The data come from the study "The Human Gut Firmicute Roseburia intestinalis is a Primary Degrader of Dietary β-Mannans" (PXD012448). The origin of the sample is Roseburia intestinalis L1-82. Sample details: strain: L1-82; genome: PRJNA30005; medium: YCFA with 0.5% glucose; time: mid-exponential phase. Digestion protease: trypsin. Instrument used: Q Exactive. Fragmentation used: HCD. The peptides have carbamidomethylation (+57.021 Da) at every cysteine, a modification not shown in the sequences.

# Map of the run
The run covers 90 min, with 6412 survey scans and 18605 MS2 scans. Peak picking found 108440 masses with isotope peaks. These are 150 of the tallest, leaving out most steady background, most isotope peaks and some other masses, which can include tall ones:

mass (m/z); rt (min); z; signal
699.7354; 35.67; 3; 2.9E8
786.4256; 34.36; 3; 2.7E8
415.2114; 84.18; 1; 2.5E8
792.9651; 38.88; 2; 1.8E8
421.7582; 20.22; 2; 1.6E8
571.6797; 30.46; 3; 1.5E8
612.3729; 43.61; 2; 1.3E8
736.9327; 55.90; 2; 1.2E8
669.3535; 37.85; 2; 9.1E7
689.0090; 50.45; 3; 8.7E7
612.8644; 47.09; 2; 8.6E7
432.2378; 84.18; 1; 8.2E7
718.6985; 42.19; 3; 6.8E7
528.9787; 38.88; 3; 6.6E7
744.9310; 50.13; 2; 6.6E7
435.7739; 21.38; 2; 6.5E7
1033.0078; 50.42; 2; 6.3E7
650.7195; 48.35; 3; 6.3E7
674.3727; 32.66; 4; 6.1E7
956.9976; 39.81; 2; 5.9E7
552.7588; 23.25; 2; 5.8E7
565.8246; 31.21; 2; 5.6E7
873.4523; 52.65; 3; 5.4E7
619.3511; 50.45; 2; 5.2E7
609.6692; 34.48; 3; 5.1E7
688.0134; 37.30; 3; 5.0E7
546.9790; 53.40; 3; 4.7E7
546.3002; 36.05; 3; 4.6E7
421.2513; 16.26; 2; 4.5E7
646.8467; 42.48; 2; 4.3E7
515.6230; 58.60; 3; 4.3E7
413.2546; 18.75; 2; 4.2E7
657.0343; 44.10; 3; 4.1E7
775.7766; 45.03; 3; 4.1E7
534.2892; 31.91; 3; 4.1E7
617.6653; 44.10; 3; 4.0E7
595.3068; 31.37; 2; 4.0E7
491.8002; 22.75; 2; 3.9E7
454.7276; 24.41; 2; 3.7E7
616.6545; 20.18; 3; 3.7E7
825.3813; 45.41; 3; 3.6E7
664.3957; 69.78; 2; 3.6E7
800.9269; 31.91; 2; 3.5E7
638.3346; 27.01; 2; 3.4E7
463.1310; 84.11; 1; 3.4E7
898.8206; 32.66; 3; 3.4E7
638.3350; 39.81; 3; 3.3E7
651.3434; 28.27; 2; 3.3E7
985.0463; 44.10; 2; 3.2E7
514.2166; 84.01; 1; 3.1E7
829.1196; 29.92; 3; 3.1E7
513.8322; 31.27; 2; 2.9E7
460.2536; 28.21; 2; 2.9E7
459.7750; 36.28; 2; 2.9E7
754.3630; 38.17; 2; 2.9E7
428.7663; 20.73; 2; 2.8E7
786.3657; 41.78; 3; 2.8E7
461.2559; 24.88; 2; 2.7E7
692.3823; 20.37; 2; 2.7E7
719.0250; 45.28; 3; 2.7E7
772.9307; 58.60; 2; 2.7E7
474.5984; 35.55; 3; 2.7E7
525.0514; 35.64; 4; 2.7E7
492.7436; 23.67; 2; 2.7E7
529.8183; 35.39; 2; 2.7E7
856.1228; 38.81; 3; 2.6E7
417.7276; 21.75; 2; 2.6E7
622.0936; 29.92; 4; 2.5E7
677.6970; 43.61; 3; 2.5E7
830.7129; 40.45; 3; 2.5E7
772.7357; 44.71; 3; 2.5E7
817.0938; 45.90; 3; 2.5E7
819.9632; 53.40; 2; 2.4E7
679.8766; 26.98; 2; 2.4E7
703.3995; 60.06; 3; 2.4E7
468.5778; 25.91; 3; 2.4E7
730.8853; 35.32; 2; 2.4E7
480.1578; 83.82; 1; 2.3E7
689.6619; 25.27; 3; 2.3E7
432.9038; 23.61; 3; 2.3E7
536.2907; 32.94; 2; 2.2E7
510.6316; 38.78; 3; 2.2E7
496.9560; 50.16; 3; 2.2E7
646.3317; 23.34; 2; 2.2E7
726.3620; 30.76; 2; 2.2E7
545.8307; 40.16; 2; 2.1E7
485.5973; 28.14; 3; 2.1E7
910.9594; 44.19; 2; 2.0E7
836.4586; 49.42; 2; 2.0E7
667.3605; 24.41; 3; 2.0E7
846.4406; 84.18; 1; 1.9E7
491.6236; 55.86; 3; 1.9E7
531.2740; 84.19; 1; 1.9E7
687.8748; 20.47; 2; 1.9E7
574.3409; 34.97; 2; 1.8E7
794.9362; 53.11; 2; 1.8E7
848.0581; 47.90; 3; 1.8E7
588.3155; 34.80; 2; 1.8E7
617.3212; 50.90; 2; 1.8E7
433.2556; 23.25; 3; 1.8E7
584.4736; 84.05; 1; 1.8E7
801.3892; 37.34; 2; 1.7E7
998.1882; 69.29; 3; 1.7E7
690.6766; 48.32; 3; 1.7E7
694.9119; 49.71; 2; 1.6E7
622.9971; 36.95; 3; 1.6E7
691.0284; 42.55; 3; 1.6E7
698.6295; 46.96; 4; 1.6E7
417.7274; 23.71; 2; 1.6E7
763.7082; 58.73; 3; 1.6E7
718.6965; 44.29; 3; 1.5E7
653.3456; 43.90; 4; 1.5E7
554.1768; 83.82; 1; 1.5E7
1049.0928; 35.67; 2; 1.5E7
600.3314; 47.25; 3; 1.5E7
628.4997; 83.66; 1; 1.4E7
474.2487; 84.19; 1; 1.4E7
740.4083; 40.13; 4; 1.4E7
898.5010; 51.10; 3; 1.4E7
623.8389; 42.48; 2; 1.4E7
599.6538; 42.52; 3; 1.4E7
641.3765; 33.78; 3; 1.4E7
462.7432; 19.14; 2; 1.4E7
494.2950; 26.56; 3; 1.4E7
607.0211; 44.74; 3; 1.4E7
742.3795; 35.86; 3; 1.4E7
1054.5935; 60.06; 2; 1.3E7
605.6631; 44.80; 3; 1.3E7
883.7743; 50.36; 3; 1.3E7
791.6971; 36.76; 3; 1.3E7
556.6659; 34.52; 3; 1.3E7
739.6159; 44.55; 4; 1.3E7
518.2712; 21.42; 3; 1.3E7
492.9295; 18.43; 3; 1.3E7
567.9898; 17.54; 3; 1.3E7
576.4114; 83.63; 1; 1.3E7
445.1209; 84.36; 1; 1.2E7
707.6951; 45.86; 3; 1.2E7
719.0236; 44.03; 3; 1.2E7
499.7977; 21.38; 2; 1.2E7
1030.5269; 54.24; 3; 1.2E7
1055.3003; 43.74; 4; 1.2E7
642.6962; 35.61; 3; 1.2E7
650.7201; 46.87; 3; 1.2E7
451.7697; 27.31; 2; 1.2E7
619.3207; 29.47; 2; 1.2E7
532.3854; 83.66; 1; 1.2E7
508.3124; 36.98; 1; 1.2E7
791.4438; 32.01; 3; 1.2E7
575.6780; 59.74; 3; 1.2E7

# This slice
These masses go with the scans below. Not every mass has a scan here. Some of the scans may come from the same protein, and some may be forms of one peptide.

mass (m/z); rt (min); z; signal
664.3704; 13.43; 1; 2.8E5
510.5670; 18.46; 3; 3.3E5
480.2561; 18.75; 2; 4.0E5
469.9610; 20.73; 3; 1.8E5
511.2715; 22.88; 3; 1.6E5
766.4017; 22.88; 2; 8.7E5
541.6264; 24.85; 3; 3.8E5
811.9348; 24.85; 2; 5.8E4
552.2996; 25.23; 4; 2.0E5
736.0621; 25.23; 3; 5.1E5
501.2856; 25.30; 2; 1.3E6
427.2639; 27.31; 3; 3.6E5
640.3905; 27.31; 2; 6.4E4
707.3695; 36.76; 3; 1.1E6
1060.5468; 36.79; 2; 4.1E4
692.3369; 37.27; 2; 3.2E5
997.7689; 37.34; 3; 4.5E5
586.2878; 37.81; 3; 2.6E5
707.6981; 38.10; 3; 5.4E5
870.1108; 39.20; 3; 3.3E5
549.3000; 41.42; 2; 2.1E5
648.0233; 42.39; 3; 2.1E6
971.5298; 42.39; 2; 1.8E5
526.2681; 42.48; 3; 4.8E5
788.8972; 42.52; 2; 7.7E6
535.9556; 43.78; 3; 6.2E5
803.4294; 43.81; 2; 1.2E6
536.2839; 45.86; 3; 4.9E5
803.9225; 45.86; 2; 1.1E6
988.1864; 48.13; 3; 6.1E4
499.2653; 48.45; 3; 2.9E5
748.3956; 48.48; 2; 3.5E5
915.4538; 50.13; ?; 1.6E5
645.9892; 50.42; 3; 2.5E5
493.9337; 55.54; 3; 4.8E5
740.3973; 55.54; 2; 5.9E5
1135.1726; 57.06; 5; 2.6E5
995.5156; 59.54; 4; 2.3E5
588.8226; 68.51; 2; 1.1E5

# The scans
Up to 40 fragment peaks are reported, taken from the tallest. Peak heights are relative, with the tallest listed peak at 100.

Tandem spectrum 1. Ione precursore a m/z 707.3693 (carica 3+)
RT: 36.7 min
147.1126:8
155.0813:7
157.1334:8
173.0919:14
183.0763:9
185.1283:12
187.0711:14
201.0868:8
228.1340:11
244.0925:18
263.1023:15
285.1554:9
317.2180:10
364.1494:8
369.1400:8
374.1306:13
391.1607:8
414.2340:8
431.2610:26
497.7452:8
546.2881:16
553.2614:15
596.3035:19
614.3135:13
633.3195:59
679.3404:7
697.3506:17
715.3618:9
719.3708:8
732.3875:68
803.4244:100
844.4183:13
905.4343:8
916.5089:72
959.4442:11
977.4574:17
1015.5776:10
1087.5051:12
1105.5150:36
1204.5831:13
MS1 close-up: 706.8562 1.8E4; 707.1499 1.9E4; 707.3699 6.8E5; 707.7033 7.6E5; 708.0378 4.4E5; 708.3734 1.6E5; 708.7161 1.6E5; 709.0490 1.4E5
Peptide matches:
#1 EAGEKVTFDQVLAVSDNGIK, near certain
From: Large ribosomal subunit protein bL21 (rplU, C7G7S9)
Matched peaks: 147.1126 y1; 157.1334 internal LA-CO; 173.0919 a2; 183.0763 b2-H2O; 185.1283 internal LA; 187.0711 internal GE; 201.0868 b2; 228.1340 internal QV; 244.0925 internal DQ; 263.1023 internal FD; 285.1554 internal NGI; 317.2180 y3; 364.1494 internal TFD; 369.1400 b4-H2O; 374.1306 internal SDNG; 391.1607 internal FDQ; 414.2340 y4-NH3; 431.2610 y4; 546.2881 y5; 553.2614 b10++; 596.3035 b6-H2O; 614.3135 b6; 633.3195 y6; 697.3506 b7-H2O; 715.3618 b7; 732.3875 y7; 803.4244 y8; 844.4183 b8-H2O; 916.5089 y9; 959.4442 b9-H2O; 977.4574 b9; 1015.5776 y10; 1087.5051 b10-H2O; 1105.5150 b10; 1204.5831 b11

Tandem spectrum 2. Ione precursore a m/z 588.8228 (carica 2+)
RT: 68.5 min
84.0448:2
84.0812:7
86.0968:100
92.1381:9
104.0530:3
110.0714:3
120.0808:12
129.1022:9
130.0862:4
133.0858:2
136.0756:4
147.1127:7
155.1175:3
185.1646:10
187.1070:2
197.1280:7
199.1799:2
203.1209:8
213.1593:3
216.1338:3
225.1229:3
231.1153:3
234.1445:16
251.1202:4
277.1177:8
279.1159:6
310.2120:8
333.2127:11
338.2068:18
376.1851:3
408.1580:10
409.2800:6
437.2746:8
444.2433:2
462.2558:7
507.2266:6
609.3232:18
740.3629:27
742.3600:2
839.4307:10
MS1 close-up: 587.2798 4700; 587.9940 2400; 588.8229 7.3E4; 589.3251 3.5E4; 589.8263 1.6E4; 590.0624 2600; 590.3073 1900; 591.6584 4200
Peptide matches:
#1 (-17.03)-QLIVMFEVSK, near certain
From: CheW-like protein (ROSINTL182_08852, C7GFZ5)
Matched peaks: 84.0448 a1; 84.0812 immonium K-NH3; 86.0968 immonium L/I; 104.0530 immonium M; 120.0808 immonium F; 129.1022 y1-H2O; 130.0862 y1-NH3; 147.1127 y1; 185.1646 internal IV-CO; 187.1070 internal VS; 197.1280 a2; 203.1209 internal VM-CO; 213.1593 internal IV; 216.1338 y2-H2O; 225.1229 b2; 231.1153 internal VM; 234.1445 y2; 251.1202 internal MF-CO; 277.1177 internal FE; 279.1159 internal MF; 310.2120 a3; 333.2127 y3; 338.2068 b3; 376.1851 internal FEV; 408.1580 internal MFE; 409.2800 a4; 437.2746 b4; 444.2433 y4-H2O; 462.2558 y4; 507.2266 internal VMFE; 609.3232 y5; 740.3629 y6; 839.4307 y7

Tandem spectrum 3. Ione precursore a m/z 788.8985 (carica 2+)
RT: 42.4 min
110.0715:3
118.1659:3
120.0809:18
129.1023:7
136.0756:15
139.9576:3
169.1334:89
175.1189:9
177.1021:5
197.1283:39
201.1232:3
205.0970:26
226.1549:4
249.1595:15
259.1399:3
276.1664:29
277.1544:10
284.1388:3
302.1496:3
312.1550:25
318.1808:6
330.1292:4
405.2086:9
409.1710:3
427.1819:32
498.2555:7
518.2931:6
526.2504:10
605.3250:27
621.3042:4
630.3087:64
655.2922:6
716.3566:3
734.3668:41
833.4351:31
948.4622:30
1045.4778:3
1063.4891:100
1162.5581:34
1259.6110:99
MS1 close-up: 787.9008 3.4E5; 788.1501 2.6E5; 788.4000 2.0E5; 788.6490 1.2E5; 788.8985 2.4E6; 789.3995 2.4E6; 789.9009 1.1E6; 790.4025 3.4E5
Peptide matches:
#1 FGIPVDDVESIETR, near certain
From: CheW-like protein (ROSINTL182_08852, C7GFZ5)
Matched peaks: 120.0809 immonium F; 169.1334 internal PV-CO; 175.1189 y1; 177.1021 a2; 197.1283 internal PV; 201.1232 internal SI; 205.0970 b2; 259.1399 y2-NH3; 276.1664 y2; 312.1550 internal PVD; 318.1808 b3; 330.1292 internal VDD; 405.2086 y3; 427.1819 internal PVDD; 518.2931 y4; 526.2504 internal PVDDV; 605.3250 y5; 621.3042 y11-H2O++; 630.3087 y11++; 655.2922 internal PVDDVE; 716.3566 y6-H2O; 734.3668 y6; 833.4351 y7; 948.4622 y8; 1045.4778 y9-H2O; 1063.4891 y9; 1162.5581 y10; 1259.6110 y11

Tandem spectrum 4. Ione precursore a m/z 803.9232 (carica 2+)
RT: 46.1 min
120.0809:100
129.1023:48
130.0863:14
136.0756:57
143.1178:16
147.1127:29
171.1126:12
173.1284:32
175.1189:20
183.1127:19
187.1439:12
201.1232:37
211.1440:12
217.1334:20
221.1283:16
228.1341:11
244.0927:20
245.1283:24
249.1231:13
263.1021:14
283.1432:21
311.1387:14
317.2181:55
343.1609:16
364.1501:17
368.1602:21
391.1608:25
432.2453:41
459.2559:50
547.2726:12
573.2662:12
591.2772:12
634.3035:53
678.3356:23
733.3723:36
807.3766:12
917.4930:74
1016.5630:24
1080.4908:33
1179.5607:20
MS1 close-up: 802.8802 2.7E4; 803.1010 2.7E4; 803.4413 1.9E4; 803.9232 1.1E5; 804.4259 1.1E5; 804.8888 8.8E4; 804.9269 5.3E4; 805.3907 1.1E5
Peptide matches:
#1 VTFDQVLAVSDN(+0.98)GIK, near certain
From: Large ribosomal subunit protein bL21 (rplU, C7G7S9)
Matched peaks: 120.0809 immonium F; 129.1023 y1-H2O; 130.0863 y1-NH3; 143.1178 internal AV-CO; 147.1127 y1; 171.1126 internal AV; 173.1284 a2; 183.1127 b2-H2O; 201.1232 b2; 221.1283 internal TF-CO; 228.1341 internal QV; 244.0927 internal DQ; 249.1231 internal TF; 263.1021 internal FD; 317.2181 y3; 343.1609 internal DQV; 364.1501 internal TFD; 391.1608 internal FDQ; 432.2453 y4; 547.2726 y5; 573.2662 b5-H2O; 591.2772 b5; 634.3035 y6; 733.3723 y7; 917.4930 y9; 1016.5630 y10

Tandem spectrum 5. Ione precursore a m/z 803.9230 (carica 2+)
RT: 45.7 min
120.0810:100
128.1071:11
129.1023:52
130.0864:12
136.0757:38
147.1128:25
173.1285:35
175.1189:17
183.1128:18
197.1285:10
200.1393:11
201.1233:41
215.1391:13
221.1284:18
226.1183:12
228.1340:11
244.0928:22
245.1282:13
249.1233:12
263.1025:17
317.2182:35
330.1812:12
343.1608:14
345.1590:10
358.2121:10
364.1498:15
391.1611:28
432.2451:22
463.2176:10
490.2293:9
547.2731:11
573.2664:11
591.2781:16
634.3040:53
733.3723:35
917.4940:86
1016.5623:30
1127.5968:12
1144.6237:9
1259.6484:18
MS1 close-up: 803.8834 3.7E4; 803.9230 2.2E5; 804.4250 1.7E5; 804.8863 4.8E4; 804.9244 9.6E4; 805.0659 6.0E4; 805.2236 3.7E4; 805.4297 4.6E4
The same precursor as scan 4 and at about the same time. Recurring here: scan 4's y1, y3, y4, y5, y6, y7, y9 and y10.
Peptide matches:
#1 VTFDQVLAVSDN(+0.98)GIK, near certain
From: Large ribosomal subunit protein bL21 (rplU, C7G7S9)
Matched peaks: 120.0810 immonium F; 129.1023 y1-H2O; 130.0864 y1-NH3; 147.1128 y1; 173.1285 a2; 183.1128 b2-H2O; 200.1393 internal QV-CO; 201.1233 b2; 221.1284 internal TF-CO; 228.1340 internal QV; 244.0928 internal DQ; 249.1233 internal TF; 263.1025 internal FD; 317.2182 y3; 330.1812 b3-H2O; 343.1608 internal DQV; 364.1498 internal TFD; 391.1611 internal FDQ; 432.2451 y4; 463.2176 b4; 490.2293 internal FDQV; 547.2731 y5; 573.2664 b5-H2O; 591.2781 b5; 634.3040 y6; 733.3723 y7; 917.4940 y9; 1016.5623 y10; 1127.5968 y11-NH3; 1144.6237 y11; 1259.6484 y12

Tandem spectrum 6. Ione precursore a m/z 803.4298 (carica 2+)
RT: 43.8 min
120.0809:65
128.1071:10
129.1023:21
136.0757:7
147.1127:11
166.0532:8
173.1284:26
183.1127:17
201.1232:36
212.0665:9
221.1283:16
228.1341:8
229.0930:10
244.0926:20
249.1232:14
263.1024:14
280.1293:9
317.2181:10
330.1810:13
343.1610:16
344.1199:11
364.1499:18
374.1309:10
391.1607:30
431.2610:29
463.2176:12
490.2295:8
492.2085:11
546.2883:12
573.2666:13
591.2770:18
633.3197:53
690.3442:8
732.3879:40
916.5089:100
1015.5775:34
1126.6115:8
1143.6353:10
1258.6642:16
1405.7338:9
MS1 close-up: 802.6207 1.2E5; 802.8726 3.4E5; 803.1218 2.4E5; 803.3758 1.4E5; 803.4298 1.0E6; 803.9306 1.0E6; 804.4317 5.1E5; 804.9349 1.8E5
Against scan 5, this peptide measures about 0.99 Da lighter. The peaks in common include that scan's b2, b4, b5, y1 and y3. Moved by the same mass: that scan's y4 to 431.2610, y5 to 546.2883, y6 to 633.3197, y7 to 732.3879, y9 to 916.5089.
Peptide matches:
#1 VTFDQVLAVSDNGIK, near certain
From: Large ribosomal subunit protein bL21 (rplU, C7G7S9)
Matched peaks: 120.0809 immonium F; 129.1023 y1-H2O; 147.1127 y1; 173.1284 a2; 183.1127 b2-H2O; 201.1232 b2; 221.1283 internal TF-CO; 228.1341 internal QV; 244.0926 internal DQ; 249.1232 internal TF; 263.1024 internal FD; 317.2181 y3; 330.1810 b3-H2O; 343.1610 internal DQV; 364.1499 internal TFD; 374.1309 internal SDNG; 391.1607 internal FDQ; 431.2610 y4; 463.2176 b4; 490.2295 internal FDQV; 492.2085 internal TFDQ; 546.2883 y5; 573.2666 b5-H2O; 591.2770 b5; 633.3197 y6; 690.3442 b6; 732.3879 y7; 916.5089 y9; 1015.5775 y10; 1126.6115 y11-NH3; 1143.6353 y11; 1258.6642 y12; 1405.7338 y13

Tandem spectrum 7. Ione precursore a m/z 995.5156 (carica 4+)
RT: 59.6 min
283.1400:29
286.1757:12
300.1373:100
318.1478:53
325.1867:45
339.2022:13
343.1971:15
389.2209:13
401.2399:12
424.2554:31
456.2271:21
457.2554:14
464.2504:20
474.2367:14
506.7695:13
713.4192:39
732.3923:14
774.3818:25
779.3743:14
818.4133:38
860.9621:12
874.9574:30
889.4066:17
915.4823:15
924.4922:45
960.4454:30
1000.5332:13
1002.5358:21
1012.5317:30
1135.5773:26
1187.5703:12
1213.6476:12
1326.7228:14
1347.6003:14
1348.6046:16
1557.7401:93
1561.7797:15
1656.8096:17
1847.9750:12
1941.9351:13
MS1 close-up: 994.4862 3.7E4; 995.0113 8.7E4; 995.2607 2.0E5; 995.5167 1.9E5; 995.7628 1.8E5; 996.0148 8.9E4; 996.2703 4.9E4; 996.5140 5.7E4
Peptide matches:
#1 MSVVGVPNAPAHIEGIVNLHGDIVPICNLADYFGYPK as its M+2 isotope, very likely
From: CheW-like protein (ROSINTL182_08852, C7GFZ5)
Matched peaks: 283.1400 internal PNA; 286.1757 internal SVV; 300.1373 b3-H2O; 318.1478 b3; 343.1971 internal SVVG; 389.2209 y3-H2O; 456.2271 b5-H2O; 464.2504 y4; 474.2367 b5; 774.3818 y6; 779.3743 y13++; 889.4066 y7; 960.4454 y8; 1135.5773 y31+++; 1187.5703 y10; 1347.6003 y11; 1348.6046 y11 isotope; 1557.7401 y13; 1561.7797 y28++; 1656.8096 y14; 1941.9351 y17

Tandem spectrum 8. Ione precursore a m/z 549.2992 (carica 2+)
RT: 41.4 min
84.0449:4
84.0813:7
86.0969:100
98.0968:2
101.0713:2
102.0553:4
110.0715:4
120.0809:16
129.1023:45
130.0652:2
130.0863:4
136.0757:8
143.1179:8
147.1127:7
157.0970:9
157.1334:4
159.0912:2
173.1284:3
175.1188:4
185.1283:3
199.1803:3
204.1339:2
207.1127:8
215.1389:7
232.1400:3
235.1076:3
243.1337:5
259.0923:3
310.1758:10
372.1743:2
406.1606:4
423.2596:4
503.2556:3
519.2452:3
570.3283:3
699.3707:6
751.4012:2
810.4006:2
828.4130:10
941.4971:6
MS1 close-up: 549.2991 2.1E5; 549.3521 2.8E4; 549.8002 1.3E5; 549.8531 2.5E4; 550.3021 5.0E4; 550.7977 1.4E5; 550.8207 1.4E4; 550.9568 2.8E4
Peptide matches:
#1 GVIEEFLYK, near certain
From: Phenylalanine--tRNA ligase beta subunit (pheT, A0AAQ2Z6U5)
Matched peaks: 84.0449 immonium E-H2O; 84.0813 immonium K-NH3; 86.0969 immonium L/I; 102.0553 immonium E; 120.0809 immonium F; 129.1023 a2; 130.0863 y1-NH3; 136.0757 immonium Y; 147.1127 y1; 157.0970 b2; 215.1389 internal IE-CO; 243.1337 internal IE; 259.0923 internal EE; 310.1758 y2; 372.1743 internal IEE; 406.1606 internal EEF; 423.2596 y3; 519.2452 internal IEEF; 570.3283 y4; 699.3707 y5; 810.4006 y6-H2O; 828.4130 y6; 941.4971 y7

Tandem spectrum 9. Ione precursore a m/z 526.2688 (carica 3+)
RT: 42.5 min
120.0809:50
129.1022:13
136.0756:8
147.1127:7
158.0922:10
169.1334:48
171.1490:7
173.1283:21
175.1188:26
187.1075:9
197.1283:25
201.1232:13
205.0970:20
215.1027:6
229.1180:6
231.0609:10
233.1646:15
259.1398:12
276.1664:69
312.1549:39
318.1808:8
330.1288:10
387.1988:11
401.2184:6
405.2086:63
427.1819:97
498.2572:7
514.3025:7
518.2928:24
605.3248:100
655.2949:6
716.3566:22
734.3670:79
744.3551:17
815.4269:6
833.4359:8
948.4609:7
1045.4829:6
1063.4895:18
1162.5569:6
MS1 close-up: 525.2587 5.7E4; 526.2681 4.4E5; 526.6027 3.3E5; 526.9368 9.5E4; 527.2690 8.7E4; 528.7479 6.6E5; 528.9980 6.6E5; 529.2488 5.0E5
Same neutral mass as scan 3, in a different charge state and at about the same time. The peaks in common include scan 3's y3, y4, y5, y6, y7, y8, y9 and y10.
Peptide matches:
#1 FGIPVDDVESIETR, near certain
From: CheW-like protein (ROSINTL182_08852, C7GFZ5)
Matched peaks: 120.0809 immonium F; 158.0922 y1-NH3; 169.1334 internal PV-CO; 173.1283 internal SI-CO; 175.1188 y1; 187.1075 internal VD-CO; 197.1283 internal PV; 201.1232 internal SI; 205.0970 b2; 215.1027 internal VD; 229.1180 internal VE; 231.0609 internal DD; 259.1398 y2-NH3; 276.1664 y2; 312.1549 internal PVD; 318.1808 b3; 330.1288 internal VDD; 387.1988 y3-H2O; 405.2086 y3; 427.1819 internal PVDD; 514.3025 b5; 518.2928 y4; 605.3248 y5; 655.2949 internal PVDDVE; 716.3566 y6-H2O; 734.3670 y6; 744.3551 b7; 815.4269 y7-H2O; 833.4359 y7; 948.4609 y8; 1045.4829 y9-H2O; 1063.4895 y9; 1162.5569 y10

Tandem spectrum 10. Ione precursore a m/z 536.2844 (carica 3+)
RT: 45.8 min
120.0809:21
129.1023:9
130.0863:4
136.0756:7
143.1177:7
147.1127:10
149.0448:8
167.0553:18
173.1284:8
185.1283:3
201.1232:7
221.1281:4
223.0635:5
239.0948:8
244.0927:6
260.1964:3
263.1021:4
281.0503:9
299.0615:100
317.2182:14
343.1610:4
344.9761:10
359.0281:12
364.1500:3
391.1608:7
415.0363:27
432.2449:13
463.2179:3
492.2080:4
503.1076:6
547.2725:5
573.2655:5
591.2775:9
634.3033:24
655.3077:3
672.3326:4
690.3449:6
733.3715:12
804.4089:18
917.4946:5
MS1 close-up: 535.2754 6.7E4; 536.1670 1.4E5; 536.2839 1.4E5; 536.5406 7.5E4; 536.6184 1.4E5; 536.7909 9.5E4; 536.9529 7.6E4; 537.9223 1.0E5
Same neutral mass as scan 5, in a different charge state and at about the same time. Shared peaks include that scan's b5, y1, y3, y4, y5, y6, y7 and y9.
Peptide matches:
#1 VTFDQVLAVSDN(+0.98)GIK, near certain
From: Large ribosomal subunit protein bL21 (rplU, C7G7S9)
Matched peaks: 120.0809 immonium F; 129.1023 y1-H2O; 130.0863 y1-NH3; 147.1127 y1; 173.1284 a2; 201.1232 b2; 260.1964 y2; 317.2182 y3; 343.1610 internal DQV; 364.1500 internal TFD; 391.1608 internal FDQ; 432.2449 y4; 463.2179 b4; 492.2080 internal TFDQ; 547.2725 y5; 573.2655 b5-H2O; 591.2775 b5; 634.3033 y6; 672.3326 b6-H2O; 690.3449 b6; 733.3715 y7; 804.4089 y8; 917.4946 y9

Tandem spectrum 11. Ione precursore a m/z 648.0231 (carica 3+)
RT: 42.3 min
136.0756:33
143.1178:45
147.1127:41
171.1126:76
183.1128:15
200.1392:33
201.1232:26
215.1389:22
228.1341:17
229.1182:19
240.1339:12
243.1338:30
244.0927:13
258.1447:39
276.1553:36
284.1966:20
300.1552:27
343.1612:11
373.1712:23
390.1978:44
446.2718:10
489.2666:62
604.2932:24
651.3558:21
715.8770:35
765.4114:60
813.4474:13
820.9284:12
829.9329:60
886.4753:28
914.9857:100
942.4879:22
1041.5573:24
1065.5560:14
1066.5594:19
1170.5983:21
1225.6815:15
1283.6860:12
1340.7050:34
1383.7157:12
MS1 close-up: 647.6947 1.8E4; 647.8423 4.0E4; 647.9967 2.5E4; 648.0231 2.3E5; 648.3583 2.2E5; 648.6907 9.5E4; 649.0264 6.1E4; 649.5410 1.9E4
Peptide matches:
#1 IGLEVESVREIIDVNEK, near certain
From: CheW-like protein (ROSINTL182_08852, C7GFZ5)
Matched peaks: 143.1178 a2; 147.1127 y1; 171.1126 b2; 201.1232 internal EV-CO; 215.1389 internal LE-CO; 229.1182 internal EV; 243.1338 internal LE; 244.0927 internal NE; 258.1447 y2-H2O; 276.1553 y2; 284.1966 b3; 300.1552 internal GLE; 343.1612 internal VNE; 373.1712 y3-NH3; 390.1978 y3; 489.2666 y4; 604.2932 y5; 651.3558 y11++; 715.8770 y12++; 765.4114 y13++; 820.9284 y14-H2O++; 829.9329 y14++; 886.4753 y15++; 914.9857 y16++; 1225.6815 b11; 1283.6860 y11-H2O

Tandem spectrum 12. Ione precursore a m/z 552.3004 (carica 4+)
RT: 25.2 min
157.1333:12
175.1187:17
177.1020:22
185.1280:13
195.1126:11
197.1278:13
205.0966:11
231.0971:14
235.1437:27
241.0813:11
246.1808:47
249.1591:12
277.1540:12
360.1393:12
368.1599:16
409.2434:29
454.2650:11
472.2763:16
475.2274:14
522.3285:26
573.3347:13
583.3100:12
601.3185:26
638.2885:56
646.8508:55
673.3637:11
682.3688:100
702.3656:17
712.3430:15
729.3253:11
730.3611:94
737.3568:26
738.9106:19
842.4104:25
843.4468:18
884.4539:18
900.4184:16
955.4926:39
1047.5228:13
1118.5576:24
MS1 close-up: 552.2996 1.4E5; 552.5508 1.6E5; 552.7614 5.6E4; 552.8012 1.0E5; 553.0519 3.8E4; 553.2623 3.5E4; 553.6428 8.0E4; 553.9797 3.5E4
Peptide matches:
#1 KLTEEEIASNRDNALLYVK, very likely
From: Acetyltransferase (RIL182_03531, C7G863)
Matched peaks: 157.1333 internal IA-CO; 185.1280 internal IA; 231.0971 internal TE; 246.1808 y2; 249.1591 internal LY-CO; 277.1540 internal LY; 360.1393 internal TEE; 409.2434 y3; 454.2650 b4-H2O; 472.2763 b4; 522.3285 y4; 583.3100 b5-H2O; 601.3185 b5; 646.8508 y11++; 673.3637 y12-H2O++; 682.3688 y12++; 702.3656 a6; 730.3611 b6; 738.9106 y13++; 843.4468 b7
Likely also present: GFYVYNADR (2+, m/z 552.76): 175.1187 y1; 205.0966 b2; 368.1599 b3; 475.2274 y4; 638.2885 y5; 737.3568 y6; 900.4184 y7

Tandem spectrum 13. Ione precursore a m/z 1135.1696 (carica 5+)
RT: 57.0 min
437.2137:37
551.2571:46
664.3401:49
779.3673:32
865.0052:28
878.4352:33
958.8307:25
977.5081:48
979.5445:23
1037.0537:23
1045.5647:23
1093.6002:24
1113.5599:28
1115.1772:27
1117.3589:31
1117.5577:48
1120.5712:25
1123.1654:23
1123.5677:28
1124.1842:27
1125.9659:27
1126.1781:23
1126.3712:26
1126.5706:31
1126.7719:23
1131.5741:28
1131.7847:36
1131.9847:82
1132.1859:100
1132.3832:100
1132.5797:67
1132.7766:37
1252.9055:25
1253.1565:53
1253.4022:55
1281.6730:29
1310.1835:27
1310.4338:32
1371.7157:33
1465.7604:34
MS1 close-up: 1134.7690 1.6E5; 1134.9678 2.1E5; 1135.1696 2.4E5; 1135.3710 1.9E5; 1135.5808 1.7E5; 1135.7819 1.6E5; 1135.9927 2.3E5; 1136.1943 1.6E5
Peptide matches: not identified

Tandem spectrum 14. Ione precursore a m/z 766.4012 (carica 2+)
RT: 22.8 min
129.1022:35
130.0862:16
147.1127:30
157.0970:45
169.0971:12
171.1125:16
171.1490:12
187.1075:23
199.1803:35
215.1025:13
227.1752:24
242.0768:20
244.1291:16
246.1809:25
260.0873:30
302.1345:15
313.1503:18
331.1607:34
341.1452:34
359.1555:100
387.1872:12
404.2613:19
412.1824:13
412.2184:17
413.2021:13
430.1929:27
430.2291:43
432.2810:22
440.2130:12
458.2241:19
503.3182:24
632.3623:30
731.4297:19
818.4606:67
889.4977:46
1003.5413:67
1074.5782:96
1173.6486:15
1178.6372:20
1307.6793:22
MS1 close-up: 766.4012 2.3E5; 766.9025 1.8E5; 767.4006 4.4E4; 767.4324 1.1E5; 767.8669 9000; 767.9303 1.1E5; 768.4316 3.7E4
Peptide matches:
#1 VGSDVANASVEASVVK, near certain
From: Large ribosomal subunit protein bL21 (rplU, C7G7S9)
Matched peaks: 129.1022 a2; 130.0862 y1-NH3; 147.1127 y1; 157.0970 b2; 169.0971 internal SV-H2O; 171.1125 internal VA; 187.1075 internal SV; 215.1025 internal DV; 242.0768 internal GSD-H2O; 244.1291 b3; 246.1809 y2; 260.0873 internal GSD; 302.1345 internal SDV; 331.1607 a4; 341.1452 b4-H2O; 359.1555 b4; 387.1872 internal ASVE; 430.2291 a5; 432.2810 y4; 440.2130 b5-H2O; 458.2241 b5; 503.3182 y5; 632.3623 y6; 731.4297 y7; 818.4606 y8; 889.4977 y9; 1003.5413 y10; 1074.5782 y11; 1173.6486 y12

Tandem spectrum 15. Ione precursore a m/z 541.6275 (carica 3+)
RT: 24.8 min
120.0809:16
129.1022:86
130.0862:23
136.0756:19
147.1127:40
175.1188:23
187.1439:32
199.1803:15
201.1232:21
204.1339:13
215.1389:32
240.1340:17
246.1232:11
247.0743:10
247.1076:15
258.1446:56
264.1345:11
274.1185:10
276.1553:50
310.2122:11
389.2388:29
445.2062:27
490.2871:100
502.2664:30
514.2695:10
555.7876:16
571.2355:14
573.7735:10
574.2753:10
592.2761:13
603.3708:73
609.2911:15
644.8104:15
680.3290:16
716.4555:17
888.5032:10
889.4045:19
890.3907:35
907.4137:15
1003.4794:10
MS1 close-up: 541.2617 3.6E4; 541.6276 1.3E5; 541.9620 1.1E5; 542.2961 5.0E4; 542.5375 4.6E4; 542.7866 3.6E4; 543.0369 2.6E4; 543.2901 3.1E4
Peptide matches:
#1 QYKVSEGDIITIEK, near certain
From: Large ribosomal subunit protein bL21 (rplU, C7G7S9)
Matched peaks: 129.1022 y1-H2O; 130.0862 y1-NH3; 136.0756 immonium Y; 147.1127 y1; 187.1439 internal IT-CO; 215.1389 internal IT; 258.1446 y2-H2O; 264.1345 a2; 274.1185 b2-H2O; 276.1553 y2; 389.2388 y3; 445.2062 b8-H2O++; 490.2871 y4; 502.2664 b4-NH3; 603.3708 y5; 716.4555 y6; 888.5032 y8; 889.4045 b8-H2O; 890.3907 b8-NH3; 907.4137 b8; 1003.4794 b9-NH3

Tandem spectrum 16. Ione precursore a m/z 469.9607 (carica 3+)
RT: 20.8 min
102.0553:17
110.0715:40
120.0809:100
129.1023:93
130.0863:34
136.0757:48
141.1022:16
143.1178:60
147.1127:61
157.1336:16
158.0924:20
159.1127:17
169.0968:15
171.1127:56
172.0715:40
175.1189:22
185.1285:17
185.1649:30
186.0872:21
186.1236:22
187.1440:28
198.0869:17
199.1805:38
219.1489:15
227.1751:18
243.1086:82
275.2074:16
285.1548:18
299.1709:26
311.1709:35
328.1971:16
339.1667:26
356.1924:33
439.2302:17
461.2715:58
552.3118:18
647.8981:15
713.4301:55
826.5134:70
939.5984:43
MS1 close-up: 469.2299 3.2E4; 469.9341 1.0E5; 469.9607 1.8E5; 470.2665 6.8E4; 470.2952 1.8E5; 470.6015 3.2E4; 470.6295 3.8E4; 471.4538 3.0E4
Peptide matches:
#1 LGNALILSTHLKK, near certain
From: ABC transporter substrate-binding protein (ROSINTL182_08638, C7GFD3)
Matched peaks: 110.0715 immonium H; 129.1023 y1-H2O; 130.0863 y1-NH3; 143.1178 a2; 147.1127 y1; 171.1127 b2; 243.1086 internal GNA; 275.2074 y2; 285.1548 b3; 299.1709 internal NAL; 328.1971 a4; 339.1667 b4-NH3; 356.1924 b4; 439.2302 internal LSTH; 647.8981 y12++; 713.4301 y6; 826.5134 y7; 939.5984 y8

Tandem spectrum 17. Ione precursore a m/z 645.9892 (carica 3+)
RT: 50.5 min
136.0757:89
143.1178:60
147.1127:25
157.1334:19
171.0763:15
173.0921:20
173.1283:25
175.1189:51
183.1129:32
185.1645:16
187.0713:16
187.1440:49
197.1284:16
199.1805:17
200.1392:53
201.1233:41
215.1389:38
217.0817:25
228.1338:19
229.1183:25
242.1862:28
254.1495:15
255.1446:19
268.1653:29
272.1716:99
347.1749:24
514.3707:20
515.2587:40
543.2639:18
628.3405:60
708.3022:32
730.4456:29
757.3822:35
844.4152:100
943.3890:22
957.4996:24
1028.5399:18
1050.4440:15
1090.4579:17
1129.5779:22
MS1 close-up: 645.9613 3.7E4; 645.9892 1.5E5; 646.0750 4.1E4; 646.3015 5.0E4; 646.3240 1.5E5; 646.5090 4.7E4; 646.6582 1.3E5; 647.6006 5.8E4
Peptide matches: unassigned

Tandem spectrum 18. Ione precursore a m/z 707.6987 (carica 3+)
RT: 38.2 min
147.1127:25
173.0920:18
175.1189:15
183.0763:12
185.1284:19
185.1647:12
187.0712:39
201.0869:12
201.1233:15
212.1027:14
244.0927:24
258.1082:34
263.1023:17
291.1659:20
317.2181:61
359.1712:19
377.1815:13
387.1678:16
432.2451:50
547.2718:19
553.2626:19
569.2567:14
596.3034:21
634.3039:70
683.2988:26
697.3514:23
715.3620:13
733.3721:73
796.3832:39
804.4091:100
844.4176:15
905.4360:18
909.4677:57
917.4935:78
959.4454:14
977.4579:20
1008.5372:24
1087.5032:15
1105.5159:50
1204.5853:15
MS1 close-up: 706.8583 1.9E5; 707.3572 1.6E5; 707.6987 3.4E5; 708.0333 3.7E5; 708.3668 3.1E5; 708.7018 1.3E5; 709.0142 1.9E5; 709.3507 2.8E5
Against scan 1, this peptide measures about 0.99 Da heavier. Recurring here: scan 1's b2, b7, b9, b10, b10++, b11, y1 and y3. Shifted by that mass: that scan's y4 to 432.2451, y5 to 547.2718, y6 to 634.3039, y7 to 733.3721, y8 to 804.4091.
Peptide matches:
#1 EAGEKVTFDQVLAVSDN(+0.98)GIK, near certain
From: Large ribosomal subunit protein bL21 (rplU, C7G7S9)
Matched peaks: 147.1127 y1; 173.0920 a2; 183.0763 b2-H2O; 185.1284 internal LA; 187.0712 internal GE; 201.0869 b2; 201.1233 internal VT; 244.0927 internal DQ; 258.1082 b3; 263.1023 internal FD; 317.2181 y3; 432.2451 y4; 547.2718 y5; 553.2626 b10++; 596.3034 b6-H2O; 634.3039 y6; 697.3514 b7-H2O; 715.3620 b7; 733.3721 y7; 804.4091 y8; 844.4176 b8-H2O; 917.4935 y9; 959.4454 b9-H2O; 977.4579 b9; 1087.5032 b10-H2O; 1105.5159 b10; 1204.5853 b11

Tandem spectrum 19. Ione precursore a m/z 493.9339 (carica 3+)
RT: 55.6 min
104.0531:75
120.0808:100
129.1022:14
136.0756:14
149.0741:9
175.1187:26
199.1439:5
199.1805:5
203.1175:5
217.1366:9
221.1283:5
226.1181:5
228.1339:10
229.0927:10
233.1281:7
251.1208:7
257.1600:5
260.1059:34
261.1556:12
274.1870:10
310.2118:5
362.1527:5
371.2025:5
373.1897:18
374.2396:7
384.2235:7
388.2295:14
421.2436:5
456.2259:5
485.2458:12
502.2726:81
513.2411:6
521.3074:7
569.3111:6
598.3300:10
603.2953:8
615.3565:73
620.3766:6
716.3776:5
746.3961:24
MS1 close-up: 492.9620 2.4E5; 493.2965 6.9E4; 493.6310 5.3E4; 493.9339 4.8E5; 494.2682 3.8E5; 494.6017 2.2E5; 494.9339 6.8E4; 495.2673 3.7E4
Peptide matches:
#1 MQLLTFMLNNVR, near certain
From: CheW-like protein (ROSINTL182_08852, C7GFZ5)
Matched peaks: 104.0531 immonium M; 120.0808 immonium F; 175.1187 y1; 229.0927 internal NN; 257.1600 y2-NH3; 260.1059 b2; 274.1870 y2; 371.2025 y3-NH3; 373.1897 b3; 388.2295 y3; 485.2458 y4-NH3; 502.2726 y4; 569.3111 b5-H2O; 598.3300 y5-NH3; 615.3565 y5; 716.3776 b6-H2O; 746.3961 y6
Likely also present: QVGVPYIVVFLNK (3+, m/z 492.63): 228.1339 b2; 261.1556 y2; 374.2396 y3; 384.2235 b4; 521.3074 y4; 620.3766 y5

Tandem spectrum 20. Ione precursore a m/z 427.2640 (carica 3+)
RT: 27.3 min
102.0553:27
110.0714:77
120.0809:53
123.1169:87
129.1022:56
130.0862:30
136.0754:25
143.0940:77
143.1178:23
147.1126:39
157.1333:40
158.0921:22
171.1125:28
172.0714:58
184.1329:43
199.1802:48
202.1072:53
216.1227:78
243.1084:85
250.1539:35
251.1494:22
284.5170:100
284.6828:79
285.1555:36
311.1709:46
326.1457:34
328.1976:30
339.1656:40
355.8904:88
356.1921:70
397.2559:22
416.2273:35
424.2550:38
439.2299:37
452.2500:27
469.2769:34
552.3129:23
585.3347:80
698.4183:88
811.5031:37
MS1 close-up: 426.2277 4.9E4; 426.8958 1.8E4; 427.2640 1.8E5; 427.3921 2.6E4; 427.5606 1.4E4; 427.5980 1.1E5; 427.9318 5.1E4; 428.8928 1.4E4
Against scan 16, this peptide measures about 128.09 Da lighter. The peaks in common include that scan's b2, b3, b4 and y1. Moved by the same mass: that scan's y6 to 585.3347 (y5 here), y7 to 698.4183 (y6 here), y8 to 811.5031 (y7 here).
Peptide matches:
#1 LGNALILSTHLK, near certain
From: ABC transporter substrate-binding protein (ROSINTL182_08638, C7GFD3)
Matched peaks: 110.0714 immonium H; 129.1022 y1-H2O; 130.0862 y1-NH3; 143.1178 a2; 147.1126 y1; 171.1125 b2; 243.1084 internal GNA; 285.1555 b3; 326.1457 internal STH; 328.1976 a4; 339.1656 b4-NH3; 356.1921 b4; 397.2559 y3; 439.2299 internal LSTH; 452.2500 b5-NH3; 469.2769 b5; 585.3347 y5; 698.4183 y6; 811.5031 y7

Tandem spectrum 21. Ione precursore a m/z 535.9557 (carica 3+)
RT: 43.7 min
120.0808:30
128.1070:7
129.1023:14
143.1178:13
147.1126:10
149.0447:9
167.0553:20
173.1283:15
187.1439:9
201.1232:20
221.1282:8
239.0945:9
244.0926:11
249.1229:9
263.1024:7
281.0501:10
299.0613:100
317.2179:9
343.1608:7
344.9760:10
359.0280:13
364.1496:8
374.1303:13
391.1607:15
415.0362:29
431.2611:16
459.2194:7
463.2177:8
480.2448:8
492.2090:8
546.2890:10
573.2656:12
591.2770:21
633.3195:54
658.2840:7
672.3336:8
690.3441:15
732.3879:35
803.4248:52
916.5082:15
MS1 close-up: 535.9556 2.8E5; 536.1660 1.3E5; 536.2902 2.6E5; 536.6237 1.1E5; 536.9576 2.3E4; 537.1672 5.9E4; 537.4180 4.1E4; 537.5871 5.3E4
The same neutral mass as scan 6, in a different charge state and at about the same time. Recurring here: that scan's b6, y1, y3, y4, y5, y6, y7 and y9.
Peptide matches:
#1 VTFDQVLAVSDNGIK, near certain
From: Large ribosomal subunit protein bL21 (rplU, C7G7S9)
Matched peaks: 120.0808 immonium F; 129.1023 y1-H2O; 147.1126 y1; 173.1283 a2; 201.1232 b2; 221.1282 internal TF-CO; 244.0926 internal DQ; 249.1229 internal TF; 263.1024 internal FD; 317.2179 y3; 343.1608 internal DQV; 364.1496 internal TFD; 374.1303 internal SDNG; 391.1607 internal FDQ; 431.2611 y4; 463.2177 b4; 492.2090 internal TFDQ; 546.2890 y5; 573.2656 b5-H2O; 591.2770 b5; 633.3195 y6; 672.3336 b6-H2O; 690.3441 b6; 732.3879 y7; 803.4248 b7; 916.5082 y9

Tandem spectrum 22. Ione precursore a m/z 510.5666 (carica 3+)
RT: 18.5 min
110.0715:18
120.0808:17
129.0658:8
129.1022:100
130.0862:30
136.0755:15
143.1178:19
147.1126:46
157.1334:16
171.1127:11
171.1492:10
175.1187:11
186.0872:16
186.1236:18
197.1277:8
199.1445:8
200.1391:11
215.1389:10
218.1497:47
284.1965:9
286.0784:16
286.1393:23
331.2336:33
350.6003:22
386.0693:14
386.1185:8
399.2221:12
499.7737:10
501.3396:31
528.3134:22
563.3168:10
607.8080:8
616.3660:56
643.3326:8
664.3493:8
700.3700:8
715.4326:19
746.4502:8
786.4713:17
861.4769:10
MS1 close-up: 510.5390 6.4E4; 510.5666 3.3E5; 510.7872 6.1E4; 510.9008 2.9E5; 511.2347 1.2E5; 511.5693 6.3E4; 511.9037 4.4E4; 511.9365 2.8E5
Peptide matches: unknown

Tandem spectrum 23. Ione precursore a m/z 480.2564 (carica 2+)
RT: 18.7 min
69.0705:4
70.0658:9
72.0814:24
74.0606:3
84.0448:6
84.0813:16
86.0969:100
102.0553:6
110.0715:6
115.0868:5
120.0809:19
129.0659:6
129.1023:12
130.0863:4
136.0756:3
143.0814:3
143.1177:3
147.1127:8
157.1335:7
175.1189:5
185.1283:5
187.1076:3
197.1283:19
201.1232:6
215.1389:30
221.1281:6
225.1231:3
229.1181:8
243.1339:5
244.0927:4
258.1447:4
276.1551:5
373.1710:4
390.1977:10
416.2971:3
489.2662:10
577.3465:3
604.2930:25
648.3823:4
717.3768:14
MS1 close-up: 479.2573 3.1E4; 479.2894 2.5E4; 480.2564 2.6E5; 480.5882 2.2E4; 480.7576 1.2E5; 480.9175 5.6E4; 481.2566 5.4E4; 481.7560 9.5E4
Relative to scan 11, this peptide measures about 982.55 Da lighter. Recurring here: that scan's y1, y2, y3, y4 and y5. Shifted by that mass: scan 11's b11 to 243.1339 (b2 here).
Peptide matches:
#1 EIIDVNEK, near certain
From: CheW-like protein (ROSINTL182_08852, C7GFZ5)
Matched peaks: 72.0814 immonium V; 84.0448 immonium E-H2O; 84.0813 immonium K-NH3; 86.0969 immonium L/I; 102.0553 a1; 129.1023 y1-H2O; 130.0863 y1-NH3; 147.1127 y1; 201.1232 internal ID-CO; 215.1389 a2; 225.1231 b2-H2O; 229.1181 internal ID; 243.1339 b2; 244.0927 internal NE; 258.1447 y2-H2O; 276.1551 y2; 373.1710 y3-NH3; 390.1977 y3; 489.2662 y4; 604.2930 y5; 717.3768 y6

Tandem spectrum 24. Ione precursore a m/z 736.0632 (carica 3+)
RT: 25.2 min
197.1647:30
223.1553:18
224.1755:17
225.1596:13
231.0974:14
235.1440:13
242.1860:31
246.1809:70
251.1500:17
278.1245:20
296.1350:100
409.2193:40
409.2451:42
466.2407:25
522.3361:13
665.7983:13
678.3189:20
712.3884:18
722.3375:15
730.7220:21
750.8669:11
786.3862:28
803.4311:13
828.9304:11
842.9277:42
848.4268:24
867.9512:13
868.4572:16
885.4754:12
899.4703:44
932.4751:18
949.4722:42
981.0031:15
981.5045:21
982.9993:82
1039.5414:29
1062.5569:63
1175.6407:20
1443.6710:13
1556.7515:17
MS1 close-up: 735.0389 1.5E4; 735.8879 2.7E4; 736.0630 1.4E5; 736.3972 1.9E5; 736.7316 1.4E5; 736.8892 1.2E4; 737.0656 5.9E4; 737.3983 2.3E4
Peptide matches:
#1 KLTEEEIASNRDNALLYVK, near certain
From: Acetyltransferase (RIL182_03531, C7G863)
Matched peaks: 224.1755 b2-H2O; 225.1596 b2-NH3; 231.0974 internal TE; 242.1860 b2; 246.1809 y2; 409.2451 y3; 750.8669 b13++; 786.3862 b14++; 803.4311 y14++; 842.9277 b15++; 867.9512 y15++; 868.4572 y15++ isotope; 899.4703 b16++; 932.4751 y16++; 981.0031 b17++; 981.5045 b17++ isotope; 982.9993 y17++; 1039.5414 y18++

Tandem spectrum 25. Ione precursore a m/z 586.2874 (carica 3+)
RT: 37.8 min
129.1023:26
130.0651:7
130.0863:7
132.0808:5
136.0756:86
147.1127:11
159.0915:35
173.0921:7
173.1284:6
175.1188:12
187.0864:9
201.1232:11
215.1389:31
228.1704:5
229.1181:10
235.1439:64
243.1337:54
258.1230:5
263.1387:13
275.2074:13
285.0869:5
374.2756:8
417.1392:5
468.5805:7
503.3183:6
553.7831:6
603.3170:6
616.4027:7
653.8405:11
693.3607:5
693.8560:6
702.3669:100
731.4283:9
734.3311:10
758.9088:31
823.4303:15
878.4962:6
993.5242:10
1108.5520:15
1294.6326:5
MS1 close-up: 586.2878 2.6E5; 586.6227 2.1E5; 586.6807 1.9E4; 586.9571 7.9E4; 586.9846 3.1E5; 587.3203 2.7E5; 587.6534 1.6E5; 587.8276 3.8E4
Peptide matches:
#1 YVEAWDDFDLEVKK, near certain
From: BIG2 domain-containing protein (RIL182_00866, C7GDV8)
Matched peaks: 129.1023 y1-H2O; 130.0863 y1-NH3; 136.0756 immonium Y; 147.1127 y1; 159.0915 immonium W; 201.1232 internal VE-CO; 215.1389 internal LE-CO; 228.1704 internal VK; 229.1181 internal VE; 235.1439 a2; 243.1337 internal LE; 258.1230 internal AW; 263.1387 b2; 275.2074 y2; 374.2756 y3; 417.1392 internal WDD; 503.3183 y4; 616.4027 y5; 731.4283 y6; 878.4962 y7; 993.5242 y8; 1108.5520 y9; 1294.6326 y10

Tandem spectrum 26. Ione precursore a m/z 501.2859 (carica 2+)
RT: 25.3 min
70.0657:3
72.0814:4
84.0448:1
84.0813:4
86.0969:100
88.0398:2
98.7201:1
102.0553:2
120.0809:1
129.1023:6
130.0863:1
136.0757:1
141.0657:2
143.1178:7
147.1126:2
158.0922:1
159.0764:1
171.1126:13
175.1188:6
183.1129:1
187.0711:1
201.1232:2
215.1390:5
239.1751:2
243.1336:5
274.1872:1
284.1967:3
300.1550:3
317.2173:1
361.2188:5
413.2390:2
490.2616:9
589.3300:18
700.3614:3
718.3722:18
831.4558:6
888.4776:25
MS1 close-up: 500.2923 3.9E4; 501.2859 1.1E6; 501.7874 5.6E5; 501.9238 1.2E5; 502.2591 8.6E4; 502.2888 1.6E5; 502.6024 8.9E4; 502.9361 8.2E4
Peptide matches:
#1 IGLEVESVR, near certain
From: CheW-like protein (ROSINTL182_08852, C7GFZ5)
Matched peaks: 72.0814 immonium V; 84.0448 immonium E-H2O; 86.0969 immonium L/I; 102.0553 immonium E; 143.1178 a2; 158.0922 y1-NH3; 171.1126 b2; 175.1188 y1; 215.1390 internal LE-CO; 243.1336 internal LE; 274.1872 y2; 284.1967 b3; 300.1550 internal GLE; 361.2188 y3; 413.2390 b4; 490.2616 y4; 589.3300 y5; 700.3614 y6-H2O; 718.3722 y6; 831.4558 y7; 888.4776 y8

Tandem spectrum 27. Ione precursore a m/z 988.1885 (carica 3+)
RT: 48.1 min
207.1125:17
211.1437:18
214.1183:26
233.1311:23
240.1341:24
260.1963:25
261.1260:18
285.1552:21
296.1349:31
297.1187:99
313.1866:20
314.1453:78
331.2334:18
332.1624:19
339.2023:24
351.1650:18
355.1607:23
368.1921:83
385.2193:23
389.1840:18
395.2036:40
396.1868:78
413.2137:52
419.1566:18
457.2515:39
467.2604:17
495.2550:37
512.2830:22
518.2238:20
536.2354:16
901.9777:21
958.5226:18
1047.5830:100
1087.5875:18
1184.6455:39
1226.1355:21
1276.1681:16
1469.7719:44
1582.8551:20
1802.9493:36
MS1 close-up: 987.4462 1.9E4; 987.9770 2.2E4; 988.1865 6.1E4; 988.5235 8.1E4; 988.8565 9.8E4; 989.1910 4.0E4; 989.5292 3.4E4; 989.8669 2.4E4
Peptide matches:
#1 QANVVYDGTVIGYLGEVHPTVAANYAIK, very likely
From: Phenylalanine--tRNA ligase beta subunit (pheT, A0AAQ2Z6U5)
Matched peaks: 214.1183 internal NV; 260.1963 y2; 285.1552 internal ANV; 296.1349 b3-H2O; 297.1187 b3-NH3; 313.1866 internal NVV; 314.1453 b3; 331.2334 y3; 385.2193 a4; 395.2036 b4-H2O; 396.1868 b4-NH3; 413.2137 b4; 467.2604 y9-NH3++; 495.2550 b5-NH3; 512.2830 b5; 901.9777 y17++; 958.5226 y18++; 1047.5830 y10; 1184.6455 y11; 1226.1355 y23++; 1469.7719 y14; 1582.8551 y15; 1802.9493 y17

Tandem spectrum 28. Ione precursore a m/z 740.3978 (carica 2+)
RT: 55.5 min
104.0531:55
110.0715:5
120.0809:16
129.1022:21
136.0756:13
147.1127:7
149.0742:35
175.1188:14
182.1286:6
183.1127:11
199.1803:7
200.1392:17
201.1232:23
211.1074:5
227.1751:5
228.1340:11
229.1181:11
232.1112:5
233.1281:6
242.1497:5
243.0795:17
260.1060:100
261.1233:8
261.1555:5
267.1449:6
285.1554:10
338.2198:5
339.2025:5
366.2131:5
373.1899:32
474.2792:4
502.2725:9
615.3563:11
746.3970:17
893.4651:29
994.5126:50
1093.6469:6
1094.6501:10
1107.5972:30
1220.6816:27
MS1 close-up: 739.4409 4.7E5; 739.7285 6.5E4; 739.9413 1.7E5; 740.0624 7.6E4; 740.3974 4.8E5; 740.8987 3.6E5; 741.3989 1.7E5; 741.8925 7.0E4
The same neutral mass as scan 19, at another charge and at about the same time. Shared peaks include that scan's b2, b3, y1, y4, y5 and y6.
Peptide matches:
#1 MQLLTFMLNNVR, near certain
From: CheW-like protein (ROSINTL182_08852, C7GFZ5)
Matched peaks: 104.0531 immonium M; 120.0809 immonium F; 175.1188 y1; 199.1803 internal LL-CO; 200.1392 internal LN-CO; 227.1751 internal LL; 228.1340 internal LN; 232.1112 a2; 242.1497 internal QL; 243.0795 b2-NH3; 260.1060 b2; 373.1899 b3; 502.2725 y4; 615.3563 y5; 746.3970 y6; 893.4651 y7; 994.5126 y8; 1107.5972 y9; 1220.6816 y10

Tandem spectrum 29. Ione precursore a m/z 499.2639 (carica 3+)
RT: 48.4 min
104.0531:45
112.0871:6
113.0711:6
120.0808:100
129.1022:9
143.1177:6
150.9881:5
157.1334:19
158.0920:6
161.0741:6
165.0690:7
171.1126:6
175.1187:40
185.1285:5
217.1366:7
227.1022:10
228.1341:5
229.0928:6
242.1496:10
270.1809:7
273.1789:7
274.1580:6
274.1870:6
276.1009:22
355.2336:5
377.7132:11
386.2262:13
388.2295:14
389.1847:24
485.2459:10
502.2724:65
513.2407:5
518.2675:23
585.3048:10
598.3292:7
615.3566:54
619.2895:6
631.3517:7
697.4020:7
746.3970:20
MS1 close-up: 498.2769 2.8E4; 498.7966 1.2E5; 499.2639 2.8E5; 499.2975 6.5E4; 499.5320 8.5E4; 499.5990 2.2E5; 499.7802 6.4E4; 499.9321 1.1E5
Against scan 28, the neutral mass is about 15.99 Da heavier. The peaks in common include that scan's y1, y5 and y6. Moved by the same mass: that scan's b2 to 276.1009, b3 to 389.1847.
Peptide matches:
#1 M(+15.99)QLLTFMLNNVR, near certain
From: CheW-like protein (ROSINTL182_08852, C7GFZ5)
Matched peaks: 104.0531 immonium M; 112.0871 immonium R-NH3; 120.0808 immonium F; 158.0920 y1-NH3; 175.1187 y1; 228.1341 internal LN; 229.0928 internal NN; 242.1496 internal QL; 274.1870 y2; 276.1009 b2; 355.2336 internal QLL; 388.2295 y3; 389.1847 b3; 485.2459 b4-NH3; 502.2724 b4; 585.3048 b5-H2O; 598.3292 y5-NH3; 615.3566 y5; 746.3970 y6

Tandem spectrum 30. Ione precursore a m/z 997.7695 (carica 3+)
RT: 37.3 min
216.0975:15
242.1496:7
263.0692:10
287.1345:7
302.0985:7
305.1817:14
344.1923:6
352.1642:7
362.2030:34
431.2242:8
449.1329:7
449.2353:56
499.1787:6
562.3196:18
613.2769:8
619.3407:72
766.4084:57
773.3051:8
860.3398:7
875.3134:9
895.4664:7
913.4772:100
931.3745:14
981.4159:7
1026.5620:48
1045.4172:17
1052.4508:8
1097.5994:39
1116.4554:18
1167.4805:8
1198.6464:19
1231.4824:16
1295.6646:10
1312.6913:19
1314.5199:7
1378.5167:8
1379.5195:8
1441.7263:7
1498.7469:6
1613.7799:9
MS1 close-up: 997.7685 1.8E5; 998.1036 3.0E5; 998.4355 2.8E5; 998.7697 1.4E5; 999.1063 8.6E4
Peptide matches: not identified

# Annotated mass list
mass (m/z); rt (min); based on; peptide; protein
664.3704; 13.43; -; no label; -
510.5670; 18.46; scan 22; no label; -
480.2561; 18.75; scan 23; EIIDVNEK; CheW-like protein (C7GFZ5)
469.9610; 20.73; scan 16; LGNALILSTHLKK; ABC transporter substrate-binding protein (C7GFD3)
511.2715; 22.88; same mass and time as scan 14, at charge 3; VGSDVANASVEASVVK; rplU
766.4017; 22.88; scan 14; VGSDVANASVEASVVK; rplU
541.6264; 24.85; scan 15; QYKVSEGDIITIEK; rplU
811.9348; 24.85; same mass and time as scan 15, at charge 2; QYKVSEGDIITIEK; rplU
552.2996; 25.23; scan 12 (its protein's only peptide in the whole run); KLTEEEIASNRDNALLYVK; Acetyltransferase (C7G863) (rests on one peptide)
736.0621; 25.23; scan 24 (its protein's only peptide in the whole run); KLTEEEIASNRDNALLYVK; Acetyltransferase (C7G863) (rests on one peptide)
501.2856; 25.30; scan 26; IGLEVESVR; CheW-like protein (C7GFZ5)
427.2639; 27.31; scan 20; LGNALILSTHLK; ABC transporter substrate-binding protein (C7GFD3)
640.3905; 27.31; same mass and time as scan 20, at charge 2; LGNALILSTHLK; ABC transporter substrate-binding protein (C7GFD3)
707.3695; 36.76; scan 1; EAGEKVTFDQVLAVSDNGIK; rplU
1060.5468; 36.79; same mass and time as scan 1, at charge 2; EAGEKVTFDQVLAVSDNGIK; rplU
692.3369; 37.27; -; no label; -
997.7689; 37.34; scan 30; no label; -
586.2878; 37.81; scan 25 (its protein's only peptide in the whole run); YVEAWDDFDLEVKK; BIG2 domain-containing protein (C7GDV8) (rests on one peptide)
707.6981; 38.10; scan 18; EAGEKVTFDQVLAVSDN(+0.98)GIK; rplU
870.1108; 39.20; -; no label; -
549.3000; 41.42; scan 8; GVIEEFLYK; pheT
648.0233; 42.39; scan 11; IGLEVESVREIIDVNEK; CheW-like protein (C7GFZ5)
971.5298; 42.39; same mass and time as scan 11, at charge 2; IGLEVESVREIIDVNEK; CheW-like protein (C7GFZ5)
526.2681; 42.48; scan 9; FGIPVDDVESIETR; CheW-like protein (C7GFZ5)
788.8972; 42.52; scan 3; FGIPVDDVESIETR; CheW-like protein (C7GFZ5)
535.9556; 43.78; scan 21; VTFDQVLAVSDNGIK; rplU
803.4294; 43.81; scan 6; VTFDQVLAVSDNGIK; rplU
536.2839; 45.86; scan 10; VTFDQVLAVSDN(+0.98)GIK; rplU
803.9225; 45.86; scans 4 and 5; VTFDQVLAVSDN(+0.98)GIK; rplU
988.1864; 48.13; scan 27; QANVVYDGTVIGYLGEVHPTVAANYAIK; pheT
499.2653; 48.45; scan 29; M(+15.99)QLLTFMLNNVR; CheW-like protein (C7GFZ5)
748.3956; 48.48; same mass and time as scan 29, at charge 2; M(+15.99)QLLTFMLNNVR; CheW-like protein (C7GFZ5)
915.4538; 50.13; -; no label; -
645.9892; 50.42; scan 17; no label; -
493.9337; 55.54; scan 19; MQLLTFMLNNVR; CheW-like protein (C7GFZ5)
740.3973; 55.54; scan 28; MQLLTFMLNNVR; CheW-like protein (C7GFZ5)
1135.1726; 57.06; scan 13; no label; -
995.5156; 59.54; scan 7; MSVVGVPNAPAHIEGIVNLHGDIVPICNLADYFGYPK as its M+2 isotope; CheW-like protein (C7GFZ5)
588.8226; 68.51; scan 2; (-17.03)-QLIVMFEVSK; CheW-like protein (C7GFZ5)

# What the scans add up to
- Scans 1, 4, 5, 6, 10, 14, 15, 18 and 21: 4 peptides of Large ribosomal subunit protein bL21 (rplU, C7G7S9). These scans cover residues 11-24 and 28-63 of its 101 residues.
- Scans 2, 3, 7, 9, 11, 19, 23, 26, 28 and 29: 7 peptides of CheW-like protein (ROSINTL182_08852, C7GFZ5). These scans cover residues 15-77, 93-109 and 134-143 of its 161 residues.
- Scans 8 and 27: 2 peptides of Phenylalanine--tRNA ligase beta subunit (pheT, A0AAQ2Z6U5). These scans cover residues 627-635 and 658-685 of its 805 residues.
- Scans 16 and 20: 2 peptides of ABC transporter substrate-binding protein (ROSINTL182_08638, C7GFD3). These scans cover residues 97-109 of its 282 residues.